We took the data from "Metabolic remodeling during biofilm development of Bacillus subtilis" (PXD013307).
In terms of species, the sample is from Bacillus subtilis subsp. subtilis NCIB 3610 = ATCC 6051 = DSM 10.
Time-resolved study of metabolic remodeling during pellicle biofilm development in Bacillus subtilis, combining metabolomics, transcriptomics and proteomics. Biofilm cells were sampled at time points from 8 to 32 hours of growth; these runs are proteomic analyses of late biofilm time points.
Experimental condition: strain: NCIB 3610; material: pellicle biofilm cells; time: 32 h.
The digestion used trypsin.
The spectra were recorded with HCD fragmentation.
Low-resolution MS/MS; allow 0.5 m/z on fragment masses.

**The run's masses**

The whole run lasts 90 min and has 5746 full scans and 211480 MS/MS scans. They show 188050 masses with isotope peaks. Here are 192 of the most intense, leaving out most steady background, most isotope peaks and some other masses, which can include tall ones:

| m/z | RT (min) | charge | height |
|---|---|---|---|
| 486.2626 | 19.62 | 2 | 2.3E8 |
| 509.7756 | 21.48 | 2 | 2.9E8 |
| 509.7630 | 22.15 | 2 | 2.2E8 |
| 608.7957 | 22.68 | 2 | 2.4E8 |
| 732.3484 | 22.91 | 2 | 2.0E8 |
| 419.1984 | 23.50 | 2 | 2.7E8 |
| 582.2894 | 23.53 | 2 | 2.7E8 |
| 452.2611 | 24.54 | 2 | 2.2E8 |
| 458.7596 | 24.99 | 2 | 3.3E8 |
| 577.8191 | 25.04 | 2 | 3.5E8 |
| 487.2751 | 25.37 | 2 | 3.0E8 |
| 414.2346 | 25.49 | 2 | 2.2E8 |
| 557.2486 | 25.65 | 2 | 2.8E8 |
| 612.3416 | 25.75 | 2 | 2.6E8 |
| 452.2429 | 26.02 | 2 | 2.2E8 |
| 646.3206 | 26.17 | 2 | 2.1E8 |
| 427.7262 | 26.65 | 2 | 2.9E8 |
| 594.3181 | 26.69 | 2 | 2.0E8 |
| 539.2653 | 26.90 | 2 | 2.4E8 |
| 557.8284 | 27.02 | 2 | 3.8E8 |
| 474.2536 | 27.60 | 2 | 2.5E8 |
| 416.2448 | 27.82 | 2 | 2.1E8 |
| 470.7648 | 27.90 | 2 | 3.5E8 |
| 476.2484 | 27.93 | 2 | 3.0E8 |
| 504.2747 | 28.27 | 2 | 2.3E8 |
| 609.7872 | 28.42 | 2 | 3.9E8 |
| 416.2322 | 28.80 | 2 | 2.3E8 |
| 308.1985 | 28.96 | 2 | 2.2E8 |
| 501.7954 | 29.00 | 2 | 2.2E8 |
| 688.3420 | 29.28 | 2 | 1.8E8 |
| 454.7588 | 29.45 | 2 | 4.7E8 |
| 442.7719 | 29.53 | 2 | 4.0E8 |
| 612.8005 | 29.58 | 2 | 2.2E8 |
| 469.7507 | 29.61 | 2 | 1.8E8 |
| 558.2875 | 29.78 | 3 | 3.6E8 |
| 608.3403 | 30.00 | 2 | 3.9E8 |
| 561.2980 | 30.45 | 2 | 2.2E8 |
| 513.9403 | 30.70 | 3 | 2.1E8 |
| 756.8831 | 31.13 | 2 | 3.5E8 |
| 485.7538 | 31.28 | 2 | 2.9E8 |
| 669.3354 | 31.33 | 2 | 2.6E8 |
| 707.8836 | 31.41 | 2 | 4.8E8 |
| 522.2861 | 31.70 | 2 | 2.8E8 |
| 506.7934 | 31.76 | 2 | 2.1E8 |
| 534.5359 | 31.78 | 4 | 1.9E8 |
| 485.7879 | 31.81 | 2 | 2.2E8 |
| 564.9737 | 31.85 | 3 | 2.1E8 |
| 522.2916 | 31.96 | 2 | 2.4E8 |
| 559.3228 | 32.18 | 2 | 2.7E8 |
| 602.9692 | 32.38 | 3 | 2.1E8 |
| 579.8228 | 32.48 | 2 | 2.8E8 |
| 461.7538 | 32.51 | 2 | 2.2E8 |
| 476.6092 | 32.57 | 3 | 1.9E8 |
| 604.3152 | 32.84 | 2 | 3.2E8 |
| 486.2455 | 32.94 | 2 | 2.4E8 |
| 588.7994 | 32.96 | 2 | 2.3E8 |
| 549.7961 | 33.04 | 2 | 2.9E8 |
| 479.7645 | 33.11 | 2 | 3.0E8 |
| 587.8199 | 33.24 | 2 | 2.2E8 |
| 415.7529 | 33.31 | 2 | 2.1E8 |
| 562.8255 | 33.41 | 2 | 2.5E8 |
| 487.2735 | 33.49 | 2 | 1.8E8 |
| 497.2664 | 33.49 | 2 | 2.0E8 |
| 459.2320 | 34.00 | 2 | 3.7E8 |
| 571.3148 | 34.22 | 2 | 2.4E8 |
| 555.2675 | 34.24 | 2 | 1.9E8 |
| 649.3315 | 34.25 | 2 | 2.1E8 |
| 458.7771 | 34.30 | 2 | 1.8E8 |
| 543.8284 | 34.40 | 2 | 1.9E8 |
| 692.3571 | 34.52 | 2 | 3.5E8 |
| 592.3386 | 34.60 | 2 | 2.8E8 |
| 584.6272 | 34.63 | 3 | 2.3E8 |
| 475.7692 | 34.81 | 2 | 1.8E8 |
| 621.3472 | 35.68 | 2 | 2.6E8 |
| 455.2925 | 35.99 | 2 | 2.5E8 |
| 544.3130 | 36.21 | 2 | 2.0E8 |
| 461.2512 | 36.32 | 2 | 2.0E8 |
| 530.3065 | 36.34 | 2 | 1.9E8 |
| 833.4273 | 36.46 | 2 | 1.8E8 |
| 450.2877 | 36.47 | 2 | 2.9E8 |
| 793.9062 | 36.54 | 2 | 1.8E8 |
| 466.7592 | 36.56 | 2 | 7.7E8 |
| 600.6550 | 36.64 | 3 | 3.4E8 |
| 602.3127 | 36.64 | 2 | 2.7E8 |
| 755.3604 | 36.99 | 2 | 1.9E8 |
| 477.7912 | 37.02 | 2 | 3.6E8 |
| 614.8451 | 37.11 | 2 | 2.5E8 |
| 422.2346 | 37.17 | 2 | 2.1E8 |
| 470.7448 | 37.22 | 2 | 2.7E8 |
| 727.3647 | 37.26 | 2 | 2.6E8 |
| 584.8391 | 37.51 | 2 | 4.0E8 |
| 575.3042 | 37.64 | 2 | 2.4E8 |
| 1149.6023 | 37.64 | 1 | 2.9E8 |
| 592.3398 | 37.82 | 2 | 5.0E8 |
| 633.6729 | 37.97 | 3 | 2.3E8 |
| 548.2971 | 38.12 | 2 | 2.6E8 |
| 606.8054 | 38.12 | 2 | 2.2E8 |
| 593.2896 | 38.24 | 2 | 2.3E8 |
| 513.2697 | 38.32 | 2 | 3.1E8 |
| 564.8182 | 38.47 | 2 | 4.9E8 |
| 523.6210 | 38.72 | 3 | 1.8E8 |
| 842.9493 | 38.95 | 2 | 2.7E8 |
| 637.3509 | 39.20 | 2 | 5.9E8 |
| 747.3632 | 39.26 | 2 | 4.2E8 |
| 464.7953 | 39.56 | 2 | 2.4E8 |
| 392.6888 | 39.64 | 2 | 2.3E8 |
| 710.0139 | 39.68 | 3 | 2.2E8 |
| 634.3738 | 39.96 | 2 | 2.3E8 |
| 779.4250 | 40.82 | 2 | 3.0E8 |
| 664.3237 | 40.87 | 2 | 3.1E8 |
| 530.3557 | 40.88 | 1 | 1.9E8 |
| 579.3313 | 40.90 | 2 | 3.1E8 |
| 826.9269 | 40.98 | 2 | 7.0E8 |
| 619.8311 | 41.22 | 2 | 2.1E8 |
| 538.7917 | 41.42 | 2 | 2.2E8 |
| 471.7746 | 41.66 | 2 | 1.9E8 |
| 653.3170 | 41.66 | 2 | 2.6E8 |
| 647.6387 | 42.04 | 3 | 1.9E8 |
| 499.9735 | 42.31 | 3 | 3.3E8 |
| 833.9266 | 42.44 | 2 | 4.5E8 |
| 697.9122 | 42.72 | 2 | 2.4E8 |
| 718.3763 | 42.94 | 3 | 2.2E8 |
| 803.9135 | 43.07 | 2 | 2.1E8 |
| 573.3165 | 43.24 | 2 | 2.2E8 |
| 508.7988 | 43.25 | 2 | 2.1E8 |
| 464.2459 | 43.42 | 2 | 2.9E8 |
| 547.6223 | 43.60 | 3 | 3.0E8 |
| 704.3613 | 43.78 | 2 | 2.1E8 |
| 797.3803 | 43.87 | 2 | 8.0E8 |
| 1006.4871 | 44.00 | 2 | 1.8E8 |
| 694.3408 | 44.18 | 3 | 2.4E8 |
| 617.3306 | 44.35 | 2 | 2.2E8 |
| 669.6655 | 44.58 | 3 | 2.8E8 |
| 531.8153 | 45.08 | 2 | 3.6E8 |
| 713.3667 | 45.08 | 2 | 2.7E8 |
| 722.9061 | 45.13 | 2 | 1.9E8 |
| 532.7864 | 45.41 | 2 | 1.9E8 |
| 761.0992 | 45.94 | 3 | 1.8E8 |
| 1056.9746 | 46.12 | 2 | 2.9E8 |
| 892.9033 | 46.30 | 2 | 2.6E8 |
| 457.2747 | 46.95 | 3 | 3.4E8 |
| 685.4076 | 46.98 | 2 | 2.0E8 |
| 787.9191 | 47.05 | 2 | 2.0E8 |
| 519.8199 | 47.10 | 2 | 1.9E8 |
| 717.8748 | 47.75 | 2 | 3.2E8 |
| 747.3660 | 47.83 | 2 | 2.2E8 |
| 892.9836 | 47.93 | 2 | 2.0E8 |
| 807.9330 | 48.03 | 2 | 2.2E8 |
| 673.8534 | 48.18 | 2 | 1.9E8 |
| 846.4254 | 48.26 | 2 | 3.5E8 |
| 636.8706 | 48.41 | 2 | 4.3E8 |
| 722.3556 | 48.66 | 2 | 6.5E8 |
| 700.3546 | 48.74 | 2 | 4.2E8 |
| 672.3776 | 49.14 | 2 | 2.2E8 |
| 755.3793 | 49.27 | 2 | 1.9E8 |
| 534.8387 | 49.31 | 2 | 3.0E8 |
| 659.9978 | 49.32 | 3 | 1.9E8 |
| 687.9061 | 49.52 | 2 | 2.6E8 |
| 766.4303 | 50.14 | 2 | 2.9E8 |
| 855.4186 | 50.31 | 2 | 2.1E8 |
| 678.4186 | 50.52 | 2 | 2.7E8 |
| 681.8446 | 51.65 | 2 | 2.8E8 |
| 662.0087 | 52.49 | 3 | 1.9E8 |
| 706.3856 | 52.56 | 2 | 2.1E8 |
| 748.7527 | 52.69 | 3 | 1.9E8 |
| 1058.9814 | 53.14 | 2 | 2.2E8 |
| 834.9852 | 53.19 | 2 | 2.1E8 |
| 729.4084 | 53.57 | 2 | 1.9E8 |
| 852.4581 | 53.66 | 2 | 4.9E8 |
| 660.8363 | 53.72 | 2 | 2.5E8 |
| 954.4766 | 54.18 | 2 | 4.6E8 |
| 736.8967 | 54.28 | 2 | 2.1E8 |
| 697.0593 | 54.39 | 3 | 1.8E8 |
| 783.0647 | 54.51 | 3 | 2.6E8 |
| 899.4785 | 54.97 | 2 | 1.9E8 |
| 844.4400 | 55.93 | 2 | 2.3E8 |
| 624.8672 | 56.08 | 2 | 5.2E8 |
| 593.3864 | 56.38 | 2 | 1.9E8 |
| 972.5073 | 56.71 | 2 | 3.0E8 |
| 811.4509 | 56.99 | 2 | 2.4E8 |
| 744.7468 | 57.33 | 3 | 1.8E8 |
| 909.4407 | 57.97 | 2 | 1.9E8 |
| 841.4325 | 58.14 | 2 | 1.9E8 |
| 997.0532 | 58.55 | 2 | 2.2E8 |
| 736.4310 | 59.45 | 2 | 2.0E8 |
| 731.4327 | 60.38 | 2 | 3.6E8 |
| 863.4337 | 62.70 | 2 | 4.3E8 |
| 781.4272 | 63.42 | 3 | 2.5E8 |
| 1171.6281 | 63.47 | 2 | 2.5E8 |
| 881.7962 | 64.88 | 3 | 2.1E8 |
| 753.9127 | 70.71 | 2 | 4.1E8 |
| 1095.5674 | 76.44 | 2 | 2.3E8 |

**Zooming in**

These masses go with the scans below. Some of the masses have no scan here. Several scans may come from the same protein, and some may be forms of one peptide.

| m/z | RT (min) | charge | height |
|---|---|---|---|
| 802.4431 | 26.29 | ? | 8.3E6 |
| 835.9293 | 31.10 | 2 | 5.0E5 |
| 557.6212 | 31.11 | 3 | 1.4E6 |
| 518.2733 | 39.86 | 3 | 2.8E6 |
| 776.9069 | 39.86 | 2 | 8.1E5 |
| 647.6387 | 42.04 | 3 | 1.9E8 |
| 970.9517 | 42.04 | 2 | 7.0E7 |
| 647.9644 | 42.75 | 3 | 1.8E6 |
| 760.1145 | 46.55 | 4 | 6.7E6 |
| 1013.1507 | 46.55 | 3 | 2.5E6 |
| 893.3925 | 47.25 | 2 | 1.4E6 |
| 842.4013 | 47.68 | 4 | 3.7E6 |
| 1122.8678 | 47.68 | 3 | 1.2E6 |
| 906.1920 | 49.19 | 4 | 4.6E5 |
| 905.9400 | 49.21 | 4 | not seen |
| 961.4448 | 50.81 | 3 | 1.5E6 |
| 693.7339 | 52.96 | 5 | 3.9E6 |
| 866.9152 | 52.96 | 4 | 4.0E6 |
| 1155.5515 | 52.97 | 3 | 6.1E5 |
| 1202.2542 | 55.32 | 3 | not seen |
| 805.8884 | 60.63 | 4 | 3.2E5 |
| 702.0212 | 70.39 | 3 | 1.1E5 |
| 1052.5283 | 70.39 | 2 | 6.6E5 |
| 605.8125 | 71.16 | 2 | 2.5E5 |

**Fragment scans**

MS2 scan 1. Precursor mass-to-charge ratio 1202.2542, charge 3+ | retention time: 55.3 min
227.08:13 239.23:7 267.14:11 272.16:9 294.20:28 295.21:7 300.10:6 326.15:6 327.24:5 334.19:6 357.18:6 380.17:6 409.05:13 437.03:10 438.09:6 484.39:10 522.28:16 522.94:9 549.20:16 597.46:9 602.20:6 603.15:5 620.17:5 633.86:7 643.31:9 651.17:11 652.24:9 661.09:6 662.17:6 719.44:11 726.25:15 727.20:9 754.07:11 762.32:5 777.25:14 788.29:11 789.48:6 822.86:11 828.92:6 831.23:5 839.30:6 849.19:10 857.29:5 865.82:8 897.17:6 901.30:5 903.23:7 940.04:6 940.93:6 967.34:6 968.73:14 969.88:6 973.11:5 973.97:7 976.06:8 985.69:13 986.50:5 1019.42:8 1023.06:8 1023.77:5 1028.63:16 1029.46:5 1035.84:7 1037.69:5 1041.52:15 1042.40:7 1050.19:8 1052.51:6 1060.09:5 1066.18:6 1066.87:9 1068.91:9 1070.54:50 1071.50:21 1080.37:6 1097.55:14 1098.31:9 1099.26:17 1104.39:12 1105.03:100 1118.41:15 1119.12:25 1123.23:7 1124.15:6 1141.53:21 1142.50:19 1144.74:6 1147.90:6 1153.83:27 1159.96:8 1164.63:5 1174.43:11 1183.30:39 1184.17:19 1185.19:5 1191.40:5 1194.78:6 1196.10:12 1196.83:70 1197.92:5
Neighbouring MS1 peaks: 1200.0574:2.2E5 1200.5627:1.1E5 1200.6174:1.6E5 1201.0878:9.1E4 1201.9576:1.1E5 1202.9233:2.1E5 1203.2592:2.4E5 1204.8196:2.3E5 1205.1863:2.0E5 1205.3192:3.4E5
Fragment ions: {"272.16": "b2", "294.20": "y2", "326.15": "y5 2+", "357.18": "a3", "409.05": "y3", "484.39": "b4", "522.28": "y4", "549.20": "b9 2+", "597.46": "b5", "643.31": "b11 2+", "651.17": "y5", "726.25": "b6", "754.07": "y13 2+", "788.29": "y6", "789.48": "y6 iso1", "1050.19": "b18 2+", "1052.51": "y9-H2O", "1070.54": "y9", "1071.50": "y9 iso1", "1097.55": "b9", "1118.41": "b19 2+", "1141.53": "y10", "1142.50": "y10 iso1", "1153.83": "b30 3+", "1183.30": "b20 2+"}
Call: RDIVLELEEMGFEIEASHHEVAPGQHEIDFK
Estimated probability: 0.99
Not ruled out: none
From: Glutamine synthetase (glnA, P12425)

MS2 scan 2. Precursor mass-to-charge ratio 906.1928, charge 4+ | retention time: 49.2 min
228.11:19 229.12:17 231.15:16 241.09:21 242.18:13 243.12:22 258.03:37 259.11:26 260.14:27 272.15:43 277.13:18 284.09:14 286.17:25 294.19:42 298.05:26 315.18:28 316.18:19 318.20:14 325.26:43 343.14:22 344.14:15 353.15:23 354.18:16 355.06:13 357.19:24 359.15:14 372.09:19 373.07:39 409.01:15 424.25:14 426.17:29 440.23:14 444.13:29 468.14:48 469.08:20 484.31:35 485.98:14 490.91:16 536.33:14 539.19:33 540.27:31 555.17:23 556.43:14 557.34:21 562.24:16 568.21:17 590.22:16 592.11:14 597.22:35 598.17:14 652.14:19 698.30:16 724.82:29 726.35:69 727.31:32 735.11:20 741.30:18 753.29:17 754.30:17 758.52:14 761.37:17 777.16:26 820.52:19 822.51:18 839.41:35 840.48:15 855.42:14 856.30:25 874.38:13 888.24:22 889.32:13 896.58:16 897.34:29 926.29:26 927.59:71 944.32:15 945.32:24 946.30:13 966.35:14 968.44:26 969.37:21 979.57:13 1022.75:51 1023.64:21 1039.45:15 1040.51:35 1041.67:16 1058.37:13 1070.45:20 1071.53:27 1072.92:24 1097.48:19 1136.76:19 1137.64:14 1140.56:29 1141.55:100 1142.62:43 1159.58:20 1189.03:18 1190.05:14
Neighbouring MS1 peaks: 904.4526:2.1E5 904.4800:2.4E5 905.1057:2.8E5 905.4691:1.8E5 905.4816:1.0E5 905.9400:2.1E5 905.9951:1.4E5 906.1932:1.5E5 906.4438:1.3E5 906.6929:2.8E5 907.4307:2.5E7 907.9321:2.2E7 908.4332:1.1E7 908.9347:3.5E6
Fragment ions: {"272.15": "b2", "277.13": "y2-NH3", "294.19": "y2", "357.19": "a3", "484.31": "b4", "597.22": "b5", "598.17": "b5 iso1", "724.82": "b12 2+", "726.35": "b6", "727.31": "b6 iso1", "822.51": "y14 2+ or b7-NH3", "839.41": "b7", "840.48": "b7 iso1", "968.44": "b8", "1022.75": "y18 2+", "1070.45": "y9", "1097.48": "b9", "1141.55": "y10", "1142.62": "y10 iso1", "1189.03": "y21 2+"}
Call: RDIVLELEEM(ox)GFEIEASHHEVAPGQHEIDFK as its M+1 isotope
Estimated probability: 0.95
Not ruled out: RDIVLELEEM(ox)GFEIEASHHEVAPGQ(deam)HEIDFK (prob. 0.05)
From: Glutamine synthetase (glnA, P12425)

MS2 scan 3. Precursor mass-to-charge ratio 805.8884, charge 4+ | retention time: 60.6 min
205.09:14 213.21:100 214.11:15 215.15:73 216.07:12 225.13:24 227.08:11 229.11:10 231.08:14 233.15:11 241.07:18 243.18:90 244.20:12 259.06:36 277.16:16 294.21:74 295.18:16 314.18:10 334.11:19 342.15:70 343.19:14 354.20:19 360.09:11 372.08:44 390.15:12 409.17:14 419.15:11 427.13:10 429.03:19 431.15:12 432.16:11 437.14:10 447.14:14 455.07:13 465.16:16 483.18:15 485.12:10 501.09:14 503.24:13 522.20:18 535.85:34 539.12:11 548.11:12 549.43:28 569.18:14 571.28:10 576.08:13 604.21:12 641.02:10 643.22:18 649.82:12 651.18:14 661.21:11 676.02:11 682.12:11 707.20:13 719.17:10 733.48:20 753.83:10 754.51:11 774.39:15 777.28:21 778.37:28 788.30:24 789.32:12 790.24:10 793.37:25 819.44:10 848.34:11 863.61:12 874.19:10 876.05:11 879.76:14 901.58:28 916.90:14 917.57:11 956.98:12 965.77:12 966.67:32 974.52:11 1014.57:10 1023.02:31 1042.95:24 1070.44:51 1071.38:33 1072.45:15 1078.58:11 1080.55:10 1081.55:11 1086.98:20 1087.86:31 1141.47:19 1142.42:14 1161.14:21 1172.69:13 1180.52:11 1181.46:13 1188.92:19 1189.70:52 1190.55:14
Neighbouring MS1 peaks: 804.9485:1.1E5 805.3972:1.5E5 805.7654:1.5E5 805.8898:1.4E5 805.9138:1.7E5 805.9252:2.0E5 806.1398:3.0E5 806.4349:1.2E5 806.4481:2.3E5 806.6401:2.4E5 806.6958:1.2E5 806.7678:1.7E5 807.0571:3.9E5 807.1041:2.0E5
Against scan 1, the neutral mass is about 384.22 Da lighter. Recurring here: that scan's y2, y3, y4, y5, y6, y9 and y10. Shifted by that mass: that scan's b5 to 213.21 (b2 here), b6 to 342.15 (b3 here).
Fragment ions: {"213.21": "b2", "294.21": "y2", "314.18": "a3", "342.15": "b3", "409.17": "y3", "522.20": "y4", "535.85": "y9 2+", "651.18": "y5", "788.30": "y6", "901.58": "y16 2+ or b8", "1070.44": "y9", "1071.38": "y9 iso1", "1086.98": "y19 2+", "1141.47": "y10", "1142.42": "y10 iso1"}
Call: VLELEEMGFEIEASHHEVAPGQHEIDFK
Estimated probability: 0.99
Not ruled out: none
From: Glutamine synthetase (glnA, P12425)

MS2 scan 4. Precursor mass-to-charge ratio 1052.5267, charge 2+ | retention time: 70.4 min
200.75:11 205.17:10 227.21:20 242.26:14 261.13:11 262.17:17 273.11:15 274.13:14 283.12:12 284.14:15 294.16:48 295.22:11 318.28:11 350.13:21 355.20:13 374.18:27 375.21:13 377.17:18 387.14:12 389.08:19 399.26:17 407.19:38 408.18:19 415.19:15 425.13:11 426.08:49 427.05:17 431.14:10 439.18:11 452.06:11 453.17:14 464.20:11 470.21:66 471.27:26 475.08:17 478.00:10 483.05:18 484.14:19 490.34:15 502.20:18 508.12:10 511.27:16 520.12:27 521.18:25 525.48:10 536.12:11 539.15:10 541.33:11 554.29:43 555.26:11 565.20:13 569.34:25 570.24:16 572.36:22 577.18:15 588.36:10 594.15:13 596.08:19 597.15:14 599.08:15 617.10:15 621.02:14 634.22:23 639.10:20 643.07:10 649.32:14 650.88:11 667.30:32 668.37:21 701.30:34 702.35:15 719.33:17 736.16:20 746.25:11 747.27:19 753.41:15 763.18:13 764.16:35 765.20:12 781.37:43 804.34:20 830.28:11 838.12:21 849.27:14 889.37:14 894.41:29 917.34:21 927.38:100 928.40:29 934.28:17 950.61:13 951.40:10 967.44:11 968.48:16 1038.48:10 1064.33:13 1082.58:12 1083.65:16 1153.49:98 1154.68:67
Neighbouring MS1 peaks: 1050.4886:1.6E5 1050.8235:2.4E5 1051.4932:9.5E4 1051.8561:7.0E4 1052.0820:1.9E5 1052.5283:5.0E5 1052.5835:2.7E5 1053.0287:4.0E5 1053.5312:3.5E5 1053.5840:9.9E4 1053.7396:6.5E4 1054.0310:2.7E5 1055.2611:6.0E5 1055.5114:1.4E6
Fragment ions: {"294.16": "y2", "377.17": "a4", "387.14": "b4-H2O", "407.19": "y3", "502.20": "b5-H2O", "520.12": "b5", "554.29": "y4", "555.26": "y4 iso1", "649.32": "b6-H2O", "667.30": "b6", "701.30": "y5", "702.35": "y5 iso1", "719.33": "y12 2+", "781.37": "b7", "830.28": "y6", "894.41": "b8", "927.38": "y7", "928.40": "y7 iso1", "967.44": "y16 2+", "1038.48": "y8-H2O", "1153.49": "y9", "1154.68": "y9 iso1"}
Call: LGFSDFNLGPEPEFFLFK
Estimated probability: 0.99
Not ruled out: none
From: Glutamine synthetase (glnA, P12425)

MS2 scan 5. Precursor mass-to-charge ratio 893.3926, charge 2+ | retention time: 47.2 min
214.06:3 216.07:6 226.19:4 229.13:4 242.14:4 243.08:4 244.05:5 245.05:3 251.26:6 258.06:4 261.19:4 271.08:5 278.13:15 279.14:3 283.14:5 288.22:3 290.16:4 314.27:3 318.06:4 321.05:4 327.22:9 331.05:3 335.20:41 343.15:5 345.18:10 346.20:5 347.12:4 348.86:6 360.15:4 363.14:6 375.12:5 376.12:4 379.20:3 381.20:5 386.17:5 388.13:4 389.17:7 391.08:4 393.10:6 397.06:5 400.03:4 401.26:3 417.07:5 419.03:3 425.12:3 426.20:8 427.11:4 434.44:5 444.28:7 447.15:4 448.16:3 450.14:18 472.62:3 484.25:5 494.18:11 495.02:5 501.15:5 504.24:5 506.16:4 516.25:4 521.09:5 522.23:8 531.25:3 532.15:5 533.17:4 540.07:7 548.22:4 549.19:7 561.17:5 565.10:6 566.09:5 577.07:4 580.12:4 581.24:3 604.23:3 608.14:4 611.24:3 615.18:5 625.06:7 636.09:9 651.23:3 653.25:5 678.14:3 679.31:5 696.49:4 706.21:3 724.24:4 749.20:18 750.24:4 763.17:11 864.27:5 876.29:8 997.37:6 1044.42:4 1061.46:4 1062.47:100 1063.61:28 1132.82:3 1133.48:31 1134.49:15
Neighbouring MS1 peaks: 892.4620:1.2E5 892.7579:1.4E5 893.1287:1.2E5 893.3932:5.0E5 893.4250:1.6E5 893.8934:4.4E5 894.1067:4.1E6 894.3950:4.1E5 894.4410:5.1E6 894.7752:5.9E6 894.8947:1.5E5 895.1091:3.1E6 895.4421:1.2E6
Fragment ions: {"278.13": "b3", "335.20": "y2", "425.12": "b4", "450.14": "y3", "522.23": "b5-H2O", "636.09": "y5", "653.25": "b6", "706.21": "b7-H2O", "724.24": "b7", "749.20": "y6", "750.24": "y6 iso1", "864.27": "y7", "1044.42": "y9-H2O", "1062.47": "y9", "1063.61": "y9 iso1", "1133.48": "y10", "1134.49": "y10 iso1"}
Call: GGYFDLAPTDLGEN(deam)C(cam)R
Estimated probability: 0.99
Not ruled out: none
From: Glutamine synthetase (glnA, P12425)

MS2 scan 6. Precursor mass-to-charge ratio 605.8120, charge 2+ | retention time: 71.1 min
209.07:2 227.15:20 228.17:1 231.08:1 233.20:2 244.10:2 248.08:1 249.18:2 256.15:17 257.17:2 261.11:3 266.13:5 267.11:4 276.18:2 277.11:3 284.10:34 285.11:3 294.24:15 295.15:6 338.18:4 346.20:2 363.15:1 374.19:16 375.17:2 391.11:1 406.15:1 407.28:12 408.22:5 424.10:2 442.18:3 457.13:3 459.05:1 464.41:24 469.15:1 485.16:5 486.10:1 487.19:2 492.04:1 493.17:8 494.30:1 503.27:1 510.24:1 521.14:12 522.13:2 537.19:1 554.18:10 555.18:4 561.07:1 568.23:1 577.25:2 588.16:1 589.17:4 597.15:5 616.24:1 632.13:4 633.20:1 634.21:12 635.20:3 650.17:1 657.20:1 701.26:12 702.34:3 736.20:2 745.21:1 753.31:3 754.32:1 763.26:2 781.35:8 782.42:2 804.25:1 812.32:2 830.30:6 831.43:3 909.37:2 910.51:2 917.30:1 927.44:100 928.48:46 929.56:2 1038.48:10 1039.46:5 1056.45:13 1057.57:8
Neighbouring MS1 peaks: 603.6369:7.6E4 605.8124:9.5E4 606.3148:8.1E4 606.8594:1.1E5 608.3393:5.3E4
Compared with scan 4, the neutral mass is about 893.43 Da lighter. Recurring here: that scan's y2, y3, y4, y5, y6 and y7.
Fragment ions: {"256.15": "a3", "266.13": "b3-H2O", "277.11": "y2-NH3", "284.10": "b3", "294.24": "y2", "407.28": "y3", "464.41": "y7 2+", "554.18": "y4", "555.18": "y4 iso1", "701.26": "y5", "702.34": "y5 iso1", "830.30": "y6", "831.43": "y6 iso1", "927.44": "y7", "928.48": "y7 iso1", "1038.48": "y8-H2O", "1056.45": "y8", "1057.57": "y8 iso1"}
Call: GPEPEFFLFK
Estimated probability: 0.99
Not ruled out: none
From: Glutamine synthetase (glnA, P12425)

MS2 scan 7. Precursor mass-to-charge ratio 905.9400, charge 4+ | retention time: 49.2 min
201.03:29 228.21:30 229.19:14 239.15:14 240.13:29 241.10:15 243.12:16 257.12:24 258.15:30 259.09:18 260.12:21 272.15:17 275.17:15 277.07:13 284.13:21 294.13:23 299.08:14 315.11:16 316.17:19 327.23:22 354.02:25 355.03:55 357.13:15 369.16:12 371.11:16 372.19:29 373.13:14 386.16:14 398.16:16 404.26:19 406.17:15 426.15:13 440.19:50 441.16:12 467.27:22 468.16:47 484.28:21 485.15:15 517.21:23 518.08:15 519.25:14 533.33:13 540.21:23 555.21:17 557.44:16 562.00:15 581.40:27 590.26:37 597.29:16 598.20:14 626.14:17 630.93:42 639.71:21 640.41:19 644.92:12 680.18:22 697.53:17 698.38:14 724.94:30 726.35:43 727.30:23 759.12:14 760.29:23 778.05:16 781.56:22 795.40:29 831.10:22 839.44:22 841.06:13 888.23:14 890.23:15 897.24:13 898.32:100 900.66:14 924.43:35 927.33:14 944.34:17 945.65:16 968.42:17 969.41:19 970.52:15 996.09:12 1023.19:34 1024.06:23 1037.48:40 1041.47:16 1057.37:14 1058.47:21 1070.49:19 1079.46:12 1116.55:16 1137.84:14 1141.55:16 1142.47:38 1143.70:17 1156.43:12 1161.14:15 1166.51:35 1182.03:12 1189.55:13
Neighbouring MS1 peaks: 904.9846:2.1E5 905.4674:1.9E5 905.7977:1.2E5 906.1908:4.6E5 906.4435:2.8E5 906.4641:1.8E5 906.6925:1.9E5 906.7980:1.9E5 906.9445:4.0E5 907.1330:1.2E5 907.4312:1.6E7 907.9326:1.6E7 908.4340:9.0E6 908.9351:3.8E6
Compared with scan 1, the neutral mass is about 15.99 Da heavier. The peaks in common include scan 1's b2, b4, b5, b6, y2, y9 and y10.
Fragment ions: {"272.15": "b2", "294.13": "y2", "357.13": "a3", "467.27": "b4-NH3", "484.28": "b4", "597.29": "b5", "726.35": "b6", "727.30": "b6 iso1", "839.44": "b7", "968.42": "b8", "1070.49": "y9", "1141.55": "y10"}
Call: RDIVLELEEM(ox)GFEIEASHHEVAPGQHEIDFK
Estimated probability: 0.90
Not ruled out: none
From: Glutamine synthetase (glnA, P12425)

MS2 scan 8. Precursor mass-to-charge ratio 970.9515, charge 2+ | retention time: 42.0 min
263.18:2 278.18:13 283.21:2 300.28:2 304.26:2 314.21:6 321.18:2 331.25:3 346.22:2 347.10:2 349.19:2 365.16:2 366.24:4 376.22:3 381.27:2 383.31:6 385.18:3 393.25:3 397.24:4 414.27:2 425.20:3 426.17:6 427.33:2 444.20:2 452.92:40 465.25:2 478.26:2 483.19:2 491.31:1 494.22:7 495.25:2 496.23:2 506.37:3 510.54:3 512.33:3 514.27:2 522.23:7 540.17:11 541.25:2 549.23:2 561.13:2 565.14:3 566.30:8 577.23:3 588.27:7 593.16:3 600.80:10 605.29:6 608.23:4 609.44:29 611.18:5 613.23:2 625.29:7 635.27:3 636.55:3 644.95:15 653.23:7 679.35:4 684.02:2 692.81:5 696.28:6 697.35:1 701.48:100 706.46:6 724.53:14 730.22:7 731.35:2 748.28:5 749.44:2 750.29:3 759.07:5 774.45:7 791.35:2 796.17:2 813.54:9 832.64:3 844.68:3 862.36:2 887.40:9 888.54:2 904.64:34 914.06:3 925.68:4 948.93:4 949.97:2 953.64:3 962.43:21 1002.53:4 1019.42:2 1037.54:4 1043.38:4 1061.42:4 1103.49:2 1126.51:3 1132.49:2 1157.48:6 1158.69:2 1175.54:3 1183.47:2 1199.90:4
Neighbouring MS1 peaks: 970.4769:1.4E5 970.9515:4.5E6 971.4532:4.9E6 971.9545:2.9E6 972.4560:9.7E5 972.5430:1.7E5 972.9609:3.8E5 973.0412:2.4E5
Against scan 5, this peptide measures about 155.12 Da heavier. Recurring here: that scan's b3, b4, b6 and b7. Moved by the same mass: scan 5's y3 to 605.29 (y4 here), y5 to 791.35 (y6 here), y6 to 904.64 (y7 here).
Fragment ions: {"278.18": "b3", "314.21": "y2-NH3", "331.25": "y2", "397.24": "a4", "425.20": "b4", "512.33": "a5", "522.23": "b5-H2O", "540.17": "b5", "541.25": "b5 iso1", "605.29": "y4", "609.44": "y10 2+", "625.29": "a6", "635.27": "b6-H2O", "644.95": "y11 2+", "653.23": "b6", "701.48": "y12 2+", "706.46": "b7-H2O", "724.53": "b7", "774.45": "y6-NH3", "791.35": "y6", "887.40": "y7-NH3", "888.54": "y7-NH3 iso1", "904.64": "y7", "1002.53": "y8-NH3", "1037.54": "b10"}
Call: GGYFDLAPTDLGENC(cam)RR
Estimated probability: 0.99
Not ruled out: none
From: Glutamine synthetase (glnA, P12425)

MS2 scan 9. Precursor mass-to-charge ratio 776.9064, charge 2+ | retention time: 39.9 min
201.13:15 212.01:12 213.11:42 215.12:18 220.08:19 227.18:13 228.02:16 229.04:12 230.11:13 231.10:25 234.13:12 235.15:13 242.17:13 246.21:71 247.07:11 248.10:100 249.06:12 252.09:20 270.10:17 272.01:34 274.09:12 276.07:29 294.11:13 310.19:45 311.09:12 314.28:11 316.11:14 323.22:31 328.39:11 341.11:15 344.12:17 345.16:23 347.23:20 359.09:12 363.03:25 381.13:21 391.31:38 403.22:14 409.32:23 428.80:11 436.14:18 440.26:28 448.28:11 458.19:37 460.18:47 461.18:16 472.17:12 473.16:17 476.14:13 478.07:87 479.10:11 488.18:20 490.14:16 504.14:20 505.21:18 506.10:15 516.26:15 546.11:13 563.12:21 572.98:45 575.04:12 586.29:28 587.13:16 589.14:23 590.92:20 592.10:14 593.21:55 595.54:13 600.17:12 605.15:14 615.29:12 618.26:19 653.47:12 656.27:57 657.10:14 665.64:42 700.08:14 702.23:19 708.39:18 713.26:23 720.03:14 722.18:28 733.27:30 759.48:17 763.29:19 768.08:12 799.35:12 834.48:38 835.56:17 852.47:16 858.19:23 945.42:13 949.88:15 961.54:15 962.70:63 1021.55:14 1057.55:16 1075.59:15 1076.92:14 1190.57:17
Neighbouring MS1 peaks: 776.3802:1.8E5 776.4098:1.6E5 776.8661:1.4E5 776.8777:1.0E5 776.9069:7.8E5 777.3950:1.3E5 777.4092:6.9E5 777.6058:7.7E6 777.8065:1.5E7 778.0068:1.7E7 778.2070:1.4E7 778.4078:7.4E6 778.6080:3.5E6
Fragment ions: {"220.08": "a2", "228.02": "y2-H2O", "230.11": "b2-H2O", "246.21": "y2", "248.10": "b2", "345.16": "y3", "363.03": "b3", "440.26": "y4-H2O", "458.19": "y4", "460.18": "b4-H2O", "461.18": "b4-H2O iso1", "478.07": "b4", "479.10": "b4 iso1", "563.12": "a5", "586.29": "y5", "653.47": "y11 2+", "702.23": "b6-NH3", "733.27": "y6 or y12 2+", "768.08": "precursor-H2O 2+", "834.48": "y7", "835.56": "y7 iso1", "962.70": "y8", "1075.59": "y9", "1190.57": "y10 or b10-H2O"}
Call: SC(cam)DDIQTFKLVVK
Estimated probability: 0.99
Not ruled out: none
From: Glutamine synthetase (glnA, P12425)

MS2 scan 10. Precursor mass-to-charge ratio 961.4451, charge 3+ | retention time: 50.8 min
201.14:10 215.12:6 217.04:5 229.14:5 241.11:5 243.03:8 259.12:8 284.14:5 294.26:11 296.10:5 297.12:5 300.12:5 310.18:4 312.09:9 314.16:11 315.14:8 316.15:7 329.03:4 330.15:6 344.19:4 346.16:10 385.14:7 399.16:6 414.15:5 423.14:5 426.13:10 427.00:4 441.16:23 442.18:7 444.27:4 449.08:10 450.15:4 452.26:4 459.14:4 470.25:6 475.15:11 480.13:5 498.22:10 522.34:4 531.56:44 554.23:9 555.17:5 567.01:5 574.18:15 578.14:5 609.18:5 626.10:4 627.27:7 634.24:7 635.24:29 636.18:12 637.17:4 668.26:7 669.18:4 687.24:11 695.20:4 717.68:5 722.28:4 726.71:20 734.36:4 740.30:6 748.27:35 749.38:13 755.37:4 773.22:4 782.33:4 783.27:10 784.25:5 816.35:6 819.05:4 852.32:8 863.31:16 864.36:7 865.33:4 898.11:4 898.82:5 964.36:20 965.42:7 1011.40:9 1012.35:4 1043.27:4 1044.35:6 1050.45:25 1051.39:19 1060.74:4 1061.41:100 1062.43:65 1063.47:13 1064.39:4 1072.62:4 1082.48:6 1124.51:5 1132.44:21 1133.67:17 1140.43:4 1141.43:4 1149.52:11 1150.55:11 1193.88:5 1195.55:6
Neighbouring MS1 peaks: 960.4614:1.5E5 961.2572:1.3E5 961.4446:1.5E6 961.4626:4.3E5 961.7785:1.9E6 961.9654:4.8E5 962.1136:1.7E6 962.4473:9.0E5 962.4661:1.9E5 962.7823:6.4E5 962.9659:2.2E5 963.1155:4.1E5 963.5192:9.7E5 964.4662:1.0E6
Fragment ions: {"284.14": "b3", "314.16": "b6 2+", "385.14": "b4", "449.08": "y3", "450.15": "y3 iso1", "498.22": "b5", "531.56": "y9 2+", "578.14": "y4", "627.27": "b6", "635.24": "y5", "636.18": "y5 iso1", "722.28": "b7-H2O", "740.30": "b7", "748.27": "y6", "749.38": "y6 iso1", "863.31": "y7", "964.36": "y8", "965.42": "y8 iso1", "1044.35": "y9-NH3", "1061.41": "y9", "1062.43": "y9 iso1", "1124.51": "b21 2+", "1132.44": "y10"}
Call: GEPTLELN(deam)DKGGYFDLAPTDLGENC(cam)R
Estimated probability: 0.60
Not ruled out: another sequence or form (prob. 0.40)
From: Glutamine synthetase (glnA, P12425), if the peptide is right

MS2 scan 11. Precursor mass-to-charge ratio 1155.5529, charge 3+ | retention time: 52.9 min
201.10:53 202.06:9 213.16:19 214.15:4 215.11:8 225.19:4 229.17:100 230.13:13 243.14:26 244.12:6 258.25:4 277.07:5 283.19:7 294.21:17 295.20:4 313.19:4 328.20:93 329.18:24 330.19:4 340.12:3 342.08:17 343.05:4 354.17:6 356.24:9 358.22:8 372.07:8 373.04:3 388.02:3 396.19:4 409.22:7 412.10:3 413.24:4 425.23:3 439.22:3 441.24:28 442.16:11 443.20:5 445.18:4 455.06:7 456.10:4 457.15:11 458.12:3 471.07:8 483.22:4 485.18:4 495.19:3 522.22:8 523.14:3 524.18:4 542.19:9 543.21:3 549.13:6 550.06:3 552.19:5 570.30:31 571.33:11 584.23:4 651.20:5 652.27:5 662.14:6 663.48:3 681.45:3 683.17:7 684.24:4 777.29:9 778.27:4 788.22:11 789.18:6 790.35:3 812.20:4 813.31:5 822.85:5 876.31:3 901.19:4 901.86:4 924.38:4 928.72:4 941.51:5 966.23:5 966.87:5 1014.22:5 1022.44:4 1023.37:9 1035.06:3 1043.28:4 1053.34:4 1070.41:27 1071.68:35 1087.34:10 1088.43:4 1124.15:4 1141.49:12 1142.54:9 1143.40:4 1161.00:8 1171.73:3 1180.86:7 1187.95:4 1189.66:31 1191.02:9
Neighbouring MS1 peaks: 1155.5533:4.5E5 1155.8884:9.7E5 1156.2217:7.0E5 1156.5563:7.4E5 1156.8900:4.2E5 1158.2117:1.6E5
Compared with scan 7, the neutral mass is about 156.09 Da lighter. Recurring here: scan 7's y2, y9 and y10. Moved by the same mass: that scan's b4 to 328.20 (b3 here), b5 to 441.24 (b4 here), b6 to 570.30 (b5 here).
Fragment ions: {"201.10": "a2", "229.17": "b2", "294.21": "y2", "328.20": "b3", "409.22": "y3", "441.24": "b4", "442.16": "b4 iso1", "522.22": "y4", "523.14": "y4 iso1", "570.30": "b5", "571.33": "b5 iso1", "651.20": "y5", "788.22": "y6", "789.18": "y6 iso1", "941.51": "b8", "1070.41": "y9", "1087.34": "y19 2+", "1141.49": "y10", "1142.54": "y10 iso1"}
Call: DIVLELEEM(ox)GFEIEASHHEVAPGQHEIDFK
Estimated probability: 0.99
Not ruled out: none
From: Glutamine synthetase (glnA, P12425)

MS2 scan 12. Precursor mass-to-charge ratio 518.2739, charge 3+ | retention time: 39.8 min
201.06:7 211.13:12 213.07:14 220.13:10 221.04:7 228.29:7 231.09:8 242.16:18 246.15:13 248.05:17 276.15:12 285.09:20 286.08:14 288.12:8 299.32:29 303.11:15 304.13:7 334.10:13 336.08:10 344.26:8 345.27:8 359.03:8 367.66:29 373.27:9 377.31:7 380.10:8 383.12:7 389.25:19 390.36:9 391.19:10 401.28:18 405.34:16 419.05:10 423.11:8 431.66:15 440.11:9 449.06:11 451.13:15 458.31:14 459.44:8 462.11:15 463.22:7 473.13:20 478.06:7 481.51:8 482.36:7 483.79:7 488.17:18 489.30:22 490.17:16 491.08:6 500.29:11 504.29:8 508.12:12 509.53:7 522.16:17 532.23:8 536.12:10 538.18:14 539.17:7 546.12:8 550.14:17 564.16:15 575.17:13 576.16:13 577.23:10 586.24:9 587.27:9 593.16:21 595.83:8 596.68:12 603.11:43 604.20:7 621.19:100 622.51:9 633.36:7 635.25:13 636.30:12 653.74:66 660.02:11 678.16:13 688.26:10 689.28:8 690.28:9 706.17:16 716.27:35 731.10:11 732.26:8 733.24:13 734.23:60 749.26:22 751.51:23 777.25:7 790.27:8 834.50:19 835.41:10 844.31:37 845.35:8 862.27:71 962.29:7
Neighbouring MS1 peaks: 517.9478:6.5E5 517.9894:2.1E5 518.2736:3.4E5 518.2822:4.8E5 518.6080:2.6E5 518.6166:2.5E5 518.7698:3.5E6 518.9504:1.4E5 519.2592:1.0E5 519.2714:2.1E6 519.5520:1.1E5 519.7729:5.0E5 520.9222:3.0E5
Same neutral mass as scan 9, at another charge and at about the same time. The peaks in common include scan 9's b2, b4, y2, y3, y4, y5, y7 and y11 2+.
Fragment ions: {"220.13": "a2", "246.15": "y2", "248.05": "b2", "345.27": "y3", "458.31": "y4", "478.06": "b4", "586.24": "y5", "653.74": "y11 2+", "834.50": "y7", "835.41": "y7 iso1"}
Call: SC(cam)DDIQTFKLVVK
Estimated probability: 0.99
Not ruled out: none
From: Glutamine synthetase (glnA, P12425)

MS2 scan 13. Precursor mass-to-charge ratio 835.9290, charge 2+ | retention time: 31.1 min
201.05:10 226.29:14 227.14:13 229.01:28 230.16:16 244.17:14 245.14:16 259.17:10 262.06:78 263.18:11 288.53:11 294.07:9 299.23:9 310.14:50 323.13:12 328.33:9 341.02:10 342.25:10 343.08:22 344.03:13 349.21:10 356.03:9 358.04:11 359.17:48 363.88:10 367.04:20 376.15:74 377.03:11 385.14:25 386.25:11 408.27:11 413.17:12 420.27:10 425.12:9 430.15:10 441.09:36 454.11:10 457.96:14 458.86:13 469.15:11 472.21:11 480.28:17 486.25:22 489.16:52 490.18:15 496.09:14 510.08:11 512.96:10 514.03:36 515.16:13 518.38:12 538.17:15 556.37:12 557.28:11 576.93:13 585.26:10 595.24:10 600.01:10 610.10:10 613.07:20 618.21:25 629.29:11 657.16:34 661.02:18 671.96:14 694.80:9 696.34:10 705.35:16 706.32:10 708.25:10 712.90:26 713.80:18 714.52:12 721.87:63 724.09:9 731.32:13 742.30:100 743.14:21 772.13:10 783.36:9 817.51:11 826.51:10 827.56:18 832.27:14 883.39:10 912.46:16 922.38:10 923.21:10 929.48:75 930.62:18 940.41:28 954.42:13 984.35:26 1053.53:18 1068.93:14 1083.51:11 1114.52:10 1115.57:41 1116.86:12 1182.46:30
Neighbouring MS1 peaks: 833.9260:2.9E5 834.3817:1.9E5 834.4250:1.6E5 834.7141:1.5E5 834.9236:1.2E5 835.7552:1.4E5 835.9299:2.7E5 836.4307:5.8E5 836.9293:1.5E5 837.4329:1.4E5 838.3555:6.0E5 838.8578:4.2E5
Fragment ions: {"201.05": "a2", "229.01": "b2", "262.06": "y2", "358.04": "b3", "376.15": "y3", "377.03": "y3 iso1", "472.21": "y4-NH3", "489.16": "y4", "490.18": "y4 iso1", "538.17": "b4-H2O", "556.37": "b4", "585.26": "a5", "595.24": "b5-H2O", "618.21": "y5", "657.16": "y11 2+", "721.87": "y12 2+", "731.32": "y6", "742.30": "b6", "743.14": "b6 iso1", "922.38": "b8-H2O", "929.48": "y8", "930.62": "y8 iso1", "940.41": "b8", "1053.53": "b9", "1115.57": "y10", "1182.46": "b10"}
Call: LDEK(but)GEPTLELNDK
Estimated probability: 0.85
Not ruled out: another sequence or form (prob. 0.15)
From: Glutamine synthetase (glnA, P12425)

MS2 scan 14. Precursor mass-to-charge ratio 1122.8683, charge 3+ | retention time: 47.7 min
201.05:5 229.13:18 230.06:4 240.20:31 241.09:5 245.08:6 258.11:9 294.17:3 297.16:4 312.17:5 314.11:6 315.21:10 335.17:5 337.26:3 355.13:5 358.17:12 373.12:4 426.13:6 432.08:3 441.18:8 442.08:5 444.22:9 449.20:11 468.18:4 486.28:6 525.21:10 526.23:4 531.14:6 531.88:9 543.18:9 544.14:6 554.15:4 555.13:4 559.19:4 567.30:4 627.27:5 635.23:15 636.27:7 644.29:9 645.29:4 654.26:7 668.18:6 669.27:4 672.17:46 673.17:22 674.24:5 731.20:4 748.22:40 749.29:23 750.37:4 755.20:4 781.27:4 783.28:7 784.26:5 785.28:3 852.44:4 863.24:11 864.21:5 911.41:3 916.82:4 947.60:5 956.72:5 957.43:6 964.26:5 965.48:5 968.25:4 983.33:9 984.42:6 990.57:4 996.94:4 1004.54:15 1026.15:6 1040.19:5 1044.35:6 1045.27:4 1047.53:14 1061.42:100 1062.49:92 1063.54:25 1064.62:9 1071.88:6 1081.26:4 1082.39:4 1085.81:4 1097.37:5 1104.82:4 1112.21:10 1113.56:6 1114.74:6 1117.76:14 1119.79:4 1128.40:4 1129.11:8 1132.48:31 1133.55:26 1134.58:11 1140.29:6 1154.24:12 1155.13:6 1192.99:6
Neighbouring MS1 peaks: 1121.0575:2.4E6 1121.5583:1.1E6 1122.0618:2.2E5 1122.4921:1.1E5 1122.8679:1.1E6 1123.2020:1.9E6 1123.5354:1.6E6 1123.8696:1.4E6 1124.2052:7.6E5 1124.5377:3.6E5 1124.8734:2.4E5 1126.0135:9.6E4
Fragment ions: {"201.05": "a2", "229.13": "b2", "335.17": "y2", "358.17": "b3", "449.20": "y3", "468.18": "b4-H2O", "486.28": "b4", "525.21": "b5-H2O", "543.18": "b5", "635.23": "y5", "636.27": "y5 iso1", "644.29": "a6", "654.26": "b6-H2O", "672.17": "b6", "673.17": "b6 iso1", "748.22": "y6", "749.29": "y6 iso1", "863.24": "y7", "864.21": "y7 iso1", "983.33": "b9", "984.42": "b9 iso1", "1061.42": "y9", "1132.48": "y10", "1133.55": "y10 iso1"}
Call: LDEKGEPTLELNDKGGYFDLAPTDLGENC(cam)R
Estimated probability: 0.99
Not ruled out: none
From: Glutamine synthetase (glnA, P12425)

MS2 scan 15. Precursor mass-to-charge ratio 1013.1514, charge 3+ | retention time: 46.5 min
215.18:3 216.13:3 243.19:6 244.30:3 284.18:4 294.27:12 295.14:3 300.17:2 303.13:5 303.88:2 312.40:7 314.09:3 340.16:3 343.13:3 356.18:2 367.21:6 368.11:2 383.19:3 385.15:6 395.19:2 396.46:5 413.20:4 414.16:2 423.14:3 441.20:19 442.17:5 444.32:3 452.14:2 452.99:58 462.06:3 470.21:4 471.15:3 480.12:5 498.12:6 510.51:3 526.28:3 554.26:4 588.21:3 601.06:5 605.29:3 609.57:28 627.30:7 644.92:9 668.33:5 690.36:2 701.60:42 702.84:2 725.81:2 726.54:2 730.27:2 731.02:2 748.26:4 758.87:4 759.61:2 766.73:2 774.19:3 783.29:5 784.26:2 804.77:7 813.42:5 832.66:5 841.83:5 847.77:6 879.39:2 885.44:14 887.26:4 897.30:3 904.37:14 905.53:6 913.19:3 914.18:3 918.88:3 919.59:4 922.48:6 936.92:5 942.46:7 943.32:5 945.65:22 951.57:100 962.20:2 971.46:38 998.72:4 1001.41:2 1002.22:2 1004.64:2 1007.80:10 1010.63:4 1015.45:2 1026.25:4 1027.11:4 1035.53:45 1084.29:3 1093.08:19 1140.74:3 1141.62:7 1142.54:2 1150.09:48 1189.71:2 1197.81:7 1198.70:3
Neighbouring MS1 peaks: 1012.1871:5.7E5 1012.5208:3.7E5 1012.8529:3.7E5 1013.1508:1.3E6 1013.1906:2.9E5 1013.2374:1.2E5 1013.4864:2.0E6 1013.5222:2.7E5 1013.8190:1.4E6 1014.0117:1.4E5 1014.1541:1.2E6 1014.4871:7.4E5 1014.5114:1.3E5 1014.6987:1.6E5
Compared with scan 8, this peptide measures about 1096.54 Da heavier. Recurring here: that scan's y4, y7, y11 2+ and y12 2+.
Fragment ions: {"284.18": "b3", "294.27": "y4-H2O 2+", "385.15": "b4", "452.99": "y7 2+", "498.12": "b5", "605.29": "y4", "609.57": "y10 2+ or y15 3+", "627.30": "b6", "644.92": "y11 2+", "701.60": "y12 2+", "885.44": "y23 3+", "904.37": "y7", "905.53": "y7 iso1", "951.57": "y25 3+ or b9-H2O"}
Call: GEPTLELNDKGGYFDLAPTDLGENC(cam)RR
Estimated probability: 0.99
Not ruled out: none
From: Glutamine synthetase (glnA, P12425)

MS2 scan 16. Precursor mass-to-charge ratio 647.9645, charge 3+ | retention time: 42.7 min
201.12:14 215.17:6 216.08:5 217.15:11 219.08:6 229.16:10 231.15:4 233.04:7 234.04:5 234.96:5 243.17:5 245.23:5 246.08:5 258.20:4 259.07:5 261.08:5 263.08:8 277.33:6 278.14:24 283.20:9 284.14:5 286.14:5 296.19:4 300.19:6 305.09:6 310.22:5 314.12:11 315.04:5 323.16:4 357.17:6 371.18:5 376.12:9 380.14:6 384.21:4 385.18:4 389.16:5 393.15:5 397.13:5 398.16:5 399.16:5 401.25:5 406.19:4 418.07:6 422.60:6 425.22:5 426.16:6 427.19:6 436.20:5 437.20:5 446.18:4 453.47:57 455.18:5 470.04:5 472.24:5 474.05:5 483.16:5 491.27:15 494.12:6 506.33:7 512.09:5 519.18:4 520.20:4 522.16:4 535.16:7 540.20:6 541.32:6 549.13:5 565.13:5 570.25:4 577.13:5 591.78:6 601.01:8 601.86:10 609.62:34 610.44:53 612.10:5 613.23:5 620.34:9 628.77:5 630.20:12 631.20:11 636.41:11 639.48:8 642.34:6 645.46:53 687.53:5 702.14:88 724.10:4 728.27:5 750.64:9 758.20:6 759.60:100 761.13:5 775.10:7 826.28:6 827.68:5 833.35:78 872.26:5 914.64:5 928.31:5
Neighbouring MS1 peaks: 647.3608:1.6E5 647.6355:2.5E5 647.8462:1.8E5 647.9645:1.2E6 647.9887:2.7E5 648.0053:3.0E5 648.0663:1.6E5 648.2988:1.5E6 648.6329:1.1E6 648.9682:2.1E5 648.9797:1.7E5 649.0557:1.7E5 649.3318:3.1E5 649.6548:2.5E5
Relative to scan 8, this peptide measures about 0.98 Da heavier. Recurring here: that scan's b3, b4, b5 and y10 2+.
Fragment ions: {"278.14": "b3", "314.12": "y2-NH3", "425.22": "b4", "453.47": "y7 2+", "491.27": "y3", "540.20": "b5", "601.01": "y10-H2O 2+", "609.62": "y10 2+", "645.46": "y11 2+", "702.14": "y12 2+", "750.64": "y13-H2O 2+", "759.60": "y13 2+", "833.35": "y14 2+"}
Call: GGYFDLAPTDLGEN(deam)C(cam)RR
Estimated probability: 0.98
Not ruled out: none
From: Glutamine synthetase (glnA, P12425)

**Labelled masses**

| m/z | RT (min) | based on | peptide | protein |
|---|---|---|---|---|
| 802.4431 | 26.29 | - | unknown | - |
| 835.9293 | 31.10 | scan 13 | LDEK(but)GEPTLELNDK | glnA |
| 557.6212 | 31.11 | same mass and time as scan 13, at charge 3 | LDEK(but)GEPTLELNDK | glnA |
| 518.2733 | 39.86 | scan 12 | SC(cam)DDIQTFKLVVK | glnA |
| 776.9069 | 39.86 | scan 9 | SC(cam)DDIQTFKLVVK | glnA |
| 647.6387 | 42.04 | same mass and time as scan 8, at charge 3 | GGYFDLAPTDLGENC(cam)RR | glnA |
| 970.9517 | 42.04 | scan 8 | GGYFDLAPTDLGENC(cam)RR | glnA |
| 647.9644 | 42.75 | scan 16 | GGYFDLAPTDLGEN(deam)C(cam)RR | glnA |
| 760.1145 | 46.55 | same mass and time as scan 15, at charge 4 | GEPTLELNDKGGYFDLAPTDLGENC(cam)RR | glnA |
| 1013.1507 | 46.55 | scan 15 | GEPTLELNDKGGYFDLAPTDLGENC(cam)RR | glnA |
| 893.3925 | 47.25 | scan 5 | GGYFDLAPTDLGEN(deam)C(cam)R | glnA |
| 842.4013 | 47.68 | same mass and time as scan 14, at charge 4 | LDEKGEPTLELNDKGGYFDLAPTDLGENC(cam)R | glnA |
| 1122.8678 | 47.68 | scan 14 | LDEKGEPTLELNDKGGYFDLAPTDLGENC(cam)R | glnA |
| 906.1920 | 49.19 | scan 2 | RDIVLELEEM(ox)GFEIEASHHEVAPGQHEIDFK as its M+1 isotope | glnA |
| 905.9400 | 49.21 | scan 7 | RDIVLELEEM(ox)GFEIEASHHEVAPGQHEIDFK | glnA |
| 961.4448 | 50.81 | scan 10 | GEPTLELN(deam)DKGGYFDLAPTDLGENC(cam)R (uncertain) | glnA, if the peptide is right |
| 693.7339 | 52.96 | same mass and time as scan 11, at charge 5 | DIVLELEEM(ox)GFEIEASHHEVAPGQHEIDFK | glnA |
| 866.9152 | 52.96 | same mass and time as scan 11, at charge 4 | DIVLELEEM(ox)GFEIEASHHEVAPGQHEIDFK | glnA |
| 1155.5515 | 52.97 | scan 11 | DIVLELEEM(ox)GFEIEASHHEVAPGQHEIDFK | glnA |
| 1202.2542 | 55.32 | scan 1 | RDIVLELEEMGFEIEASHHEVAPGQHEIDFK | glnA |
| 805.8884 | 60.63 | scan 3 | VLELEEMGFEIEASHHEVAPGQHEIDFK | glnA |
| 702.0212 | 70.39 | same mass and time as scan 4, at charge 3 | LGFSDFNLGPEPEFFLFK | glnA |
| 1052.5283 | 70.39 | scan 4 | LGFSDFNLGPEPEFFLFK | glnA |
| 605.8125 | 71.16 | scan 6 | GPEPEFFLFK | glnA |

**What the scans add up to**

- Scans 1, 2, 3, 4, 5, 6, 7, 8, 9, 11, 12, 13, 14, 15 and 16: 11 peptides of Glutamine synthetase (glnA, P12425). These scans cover residues 122-200 and 207-219 of its 444 residues. Scan 10 may belong here too.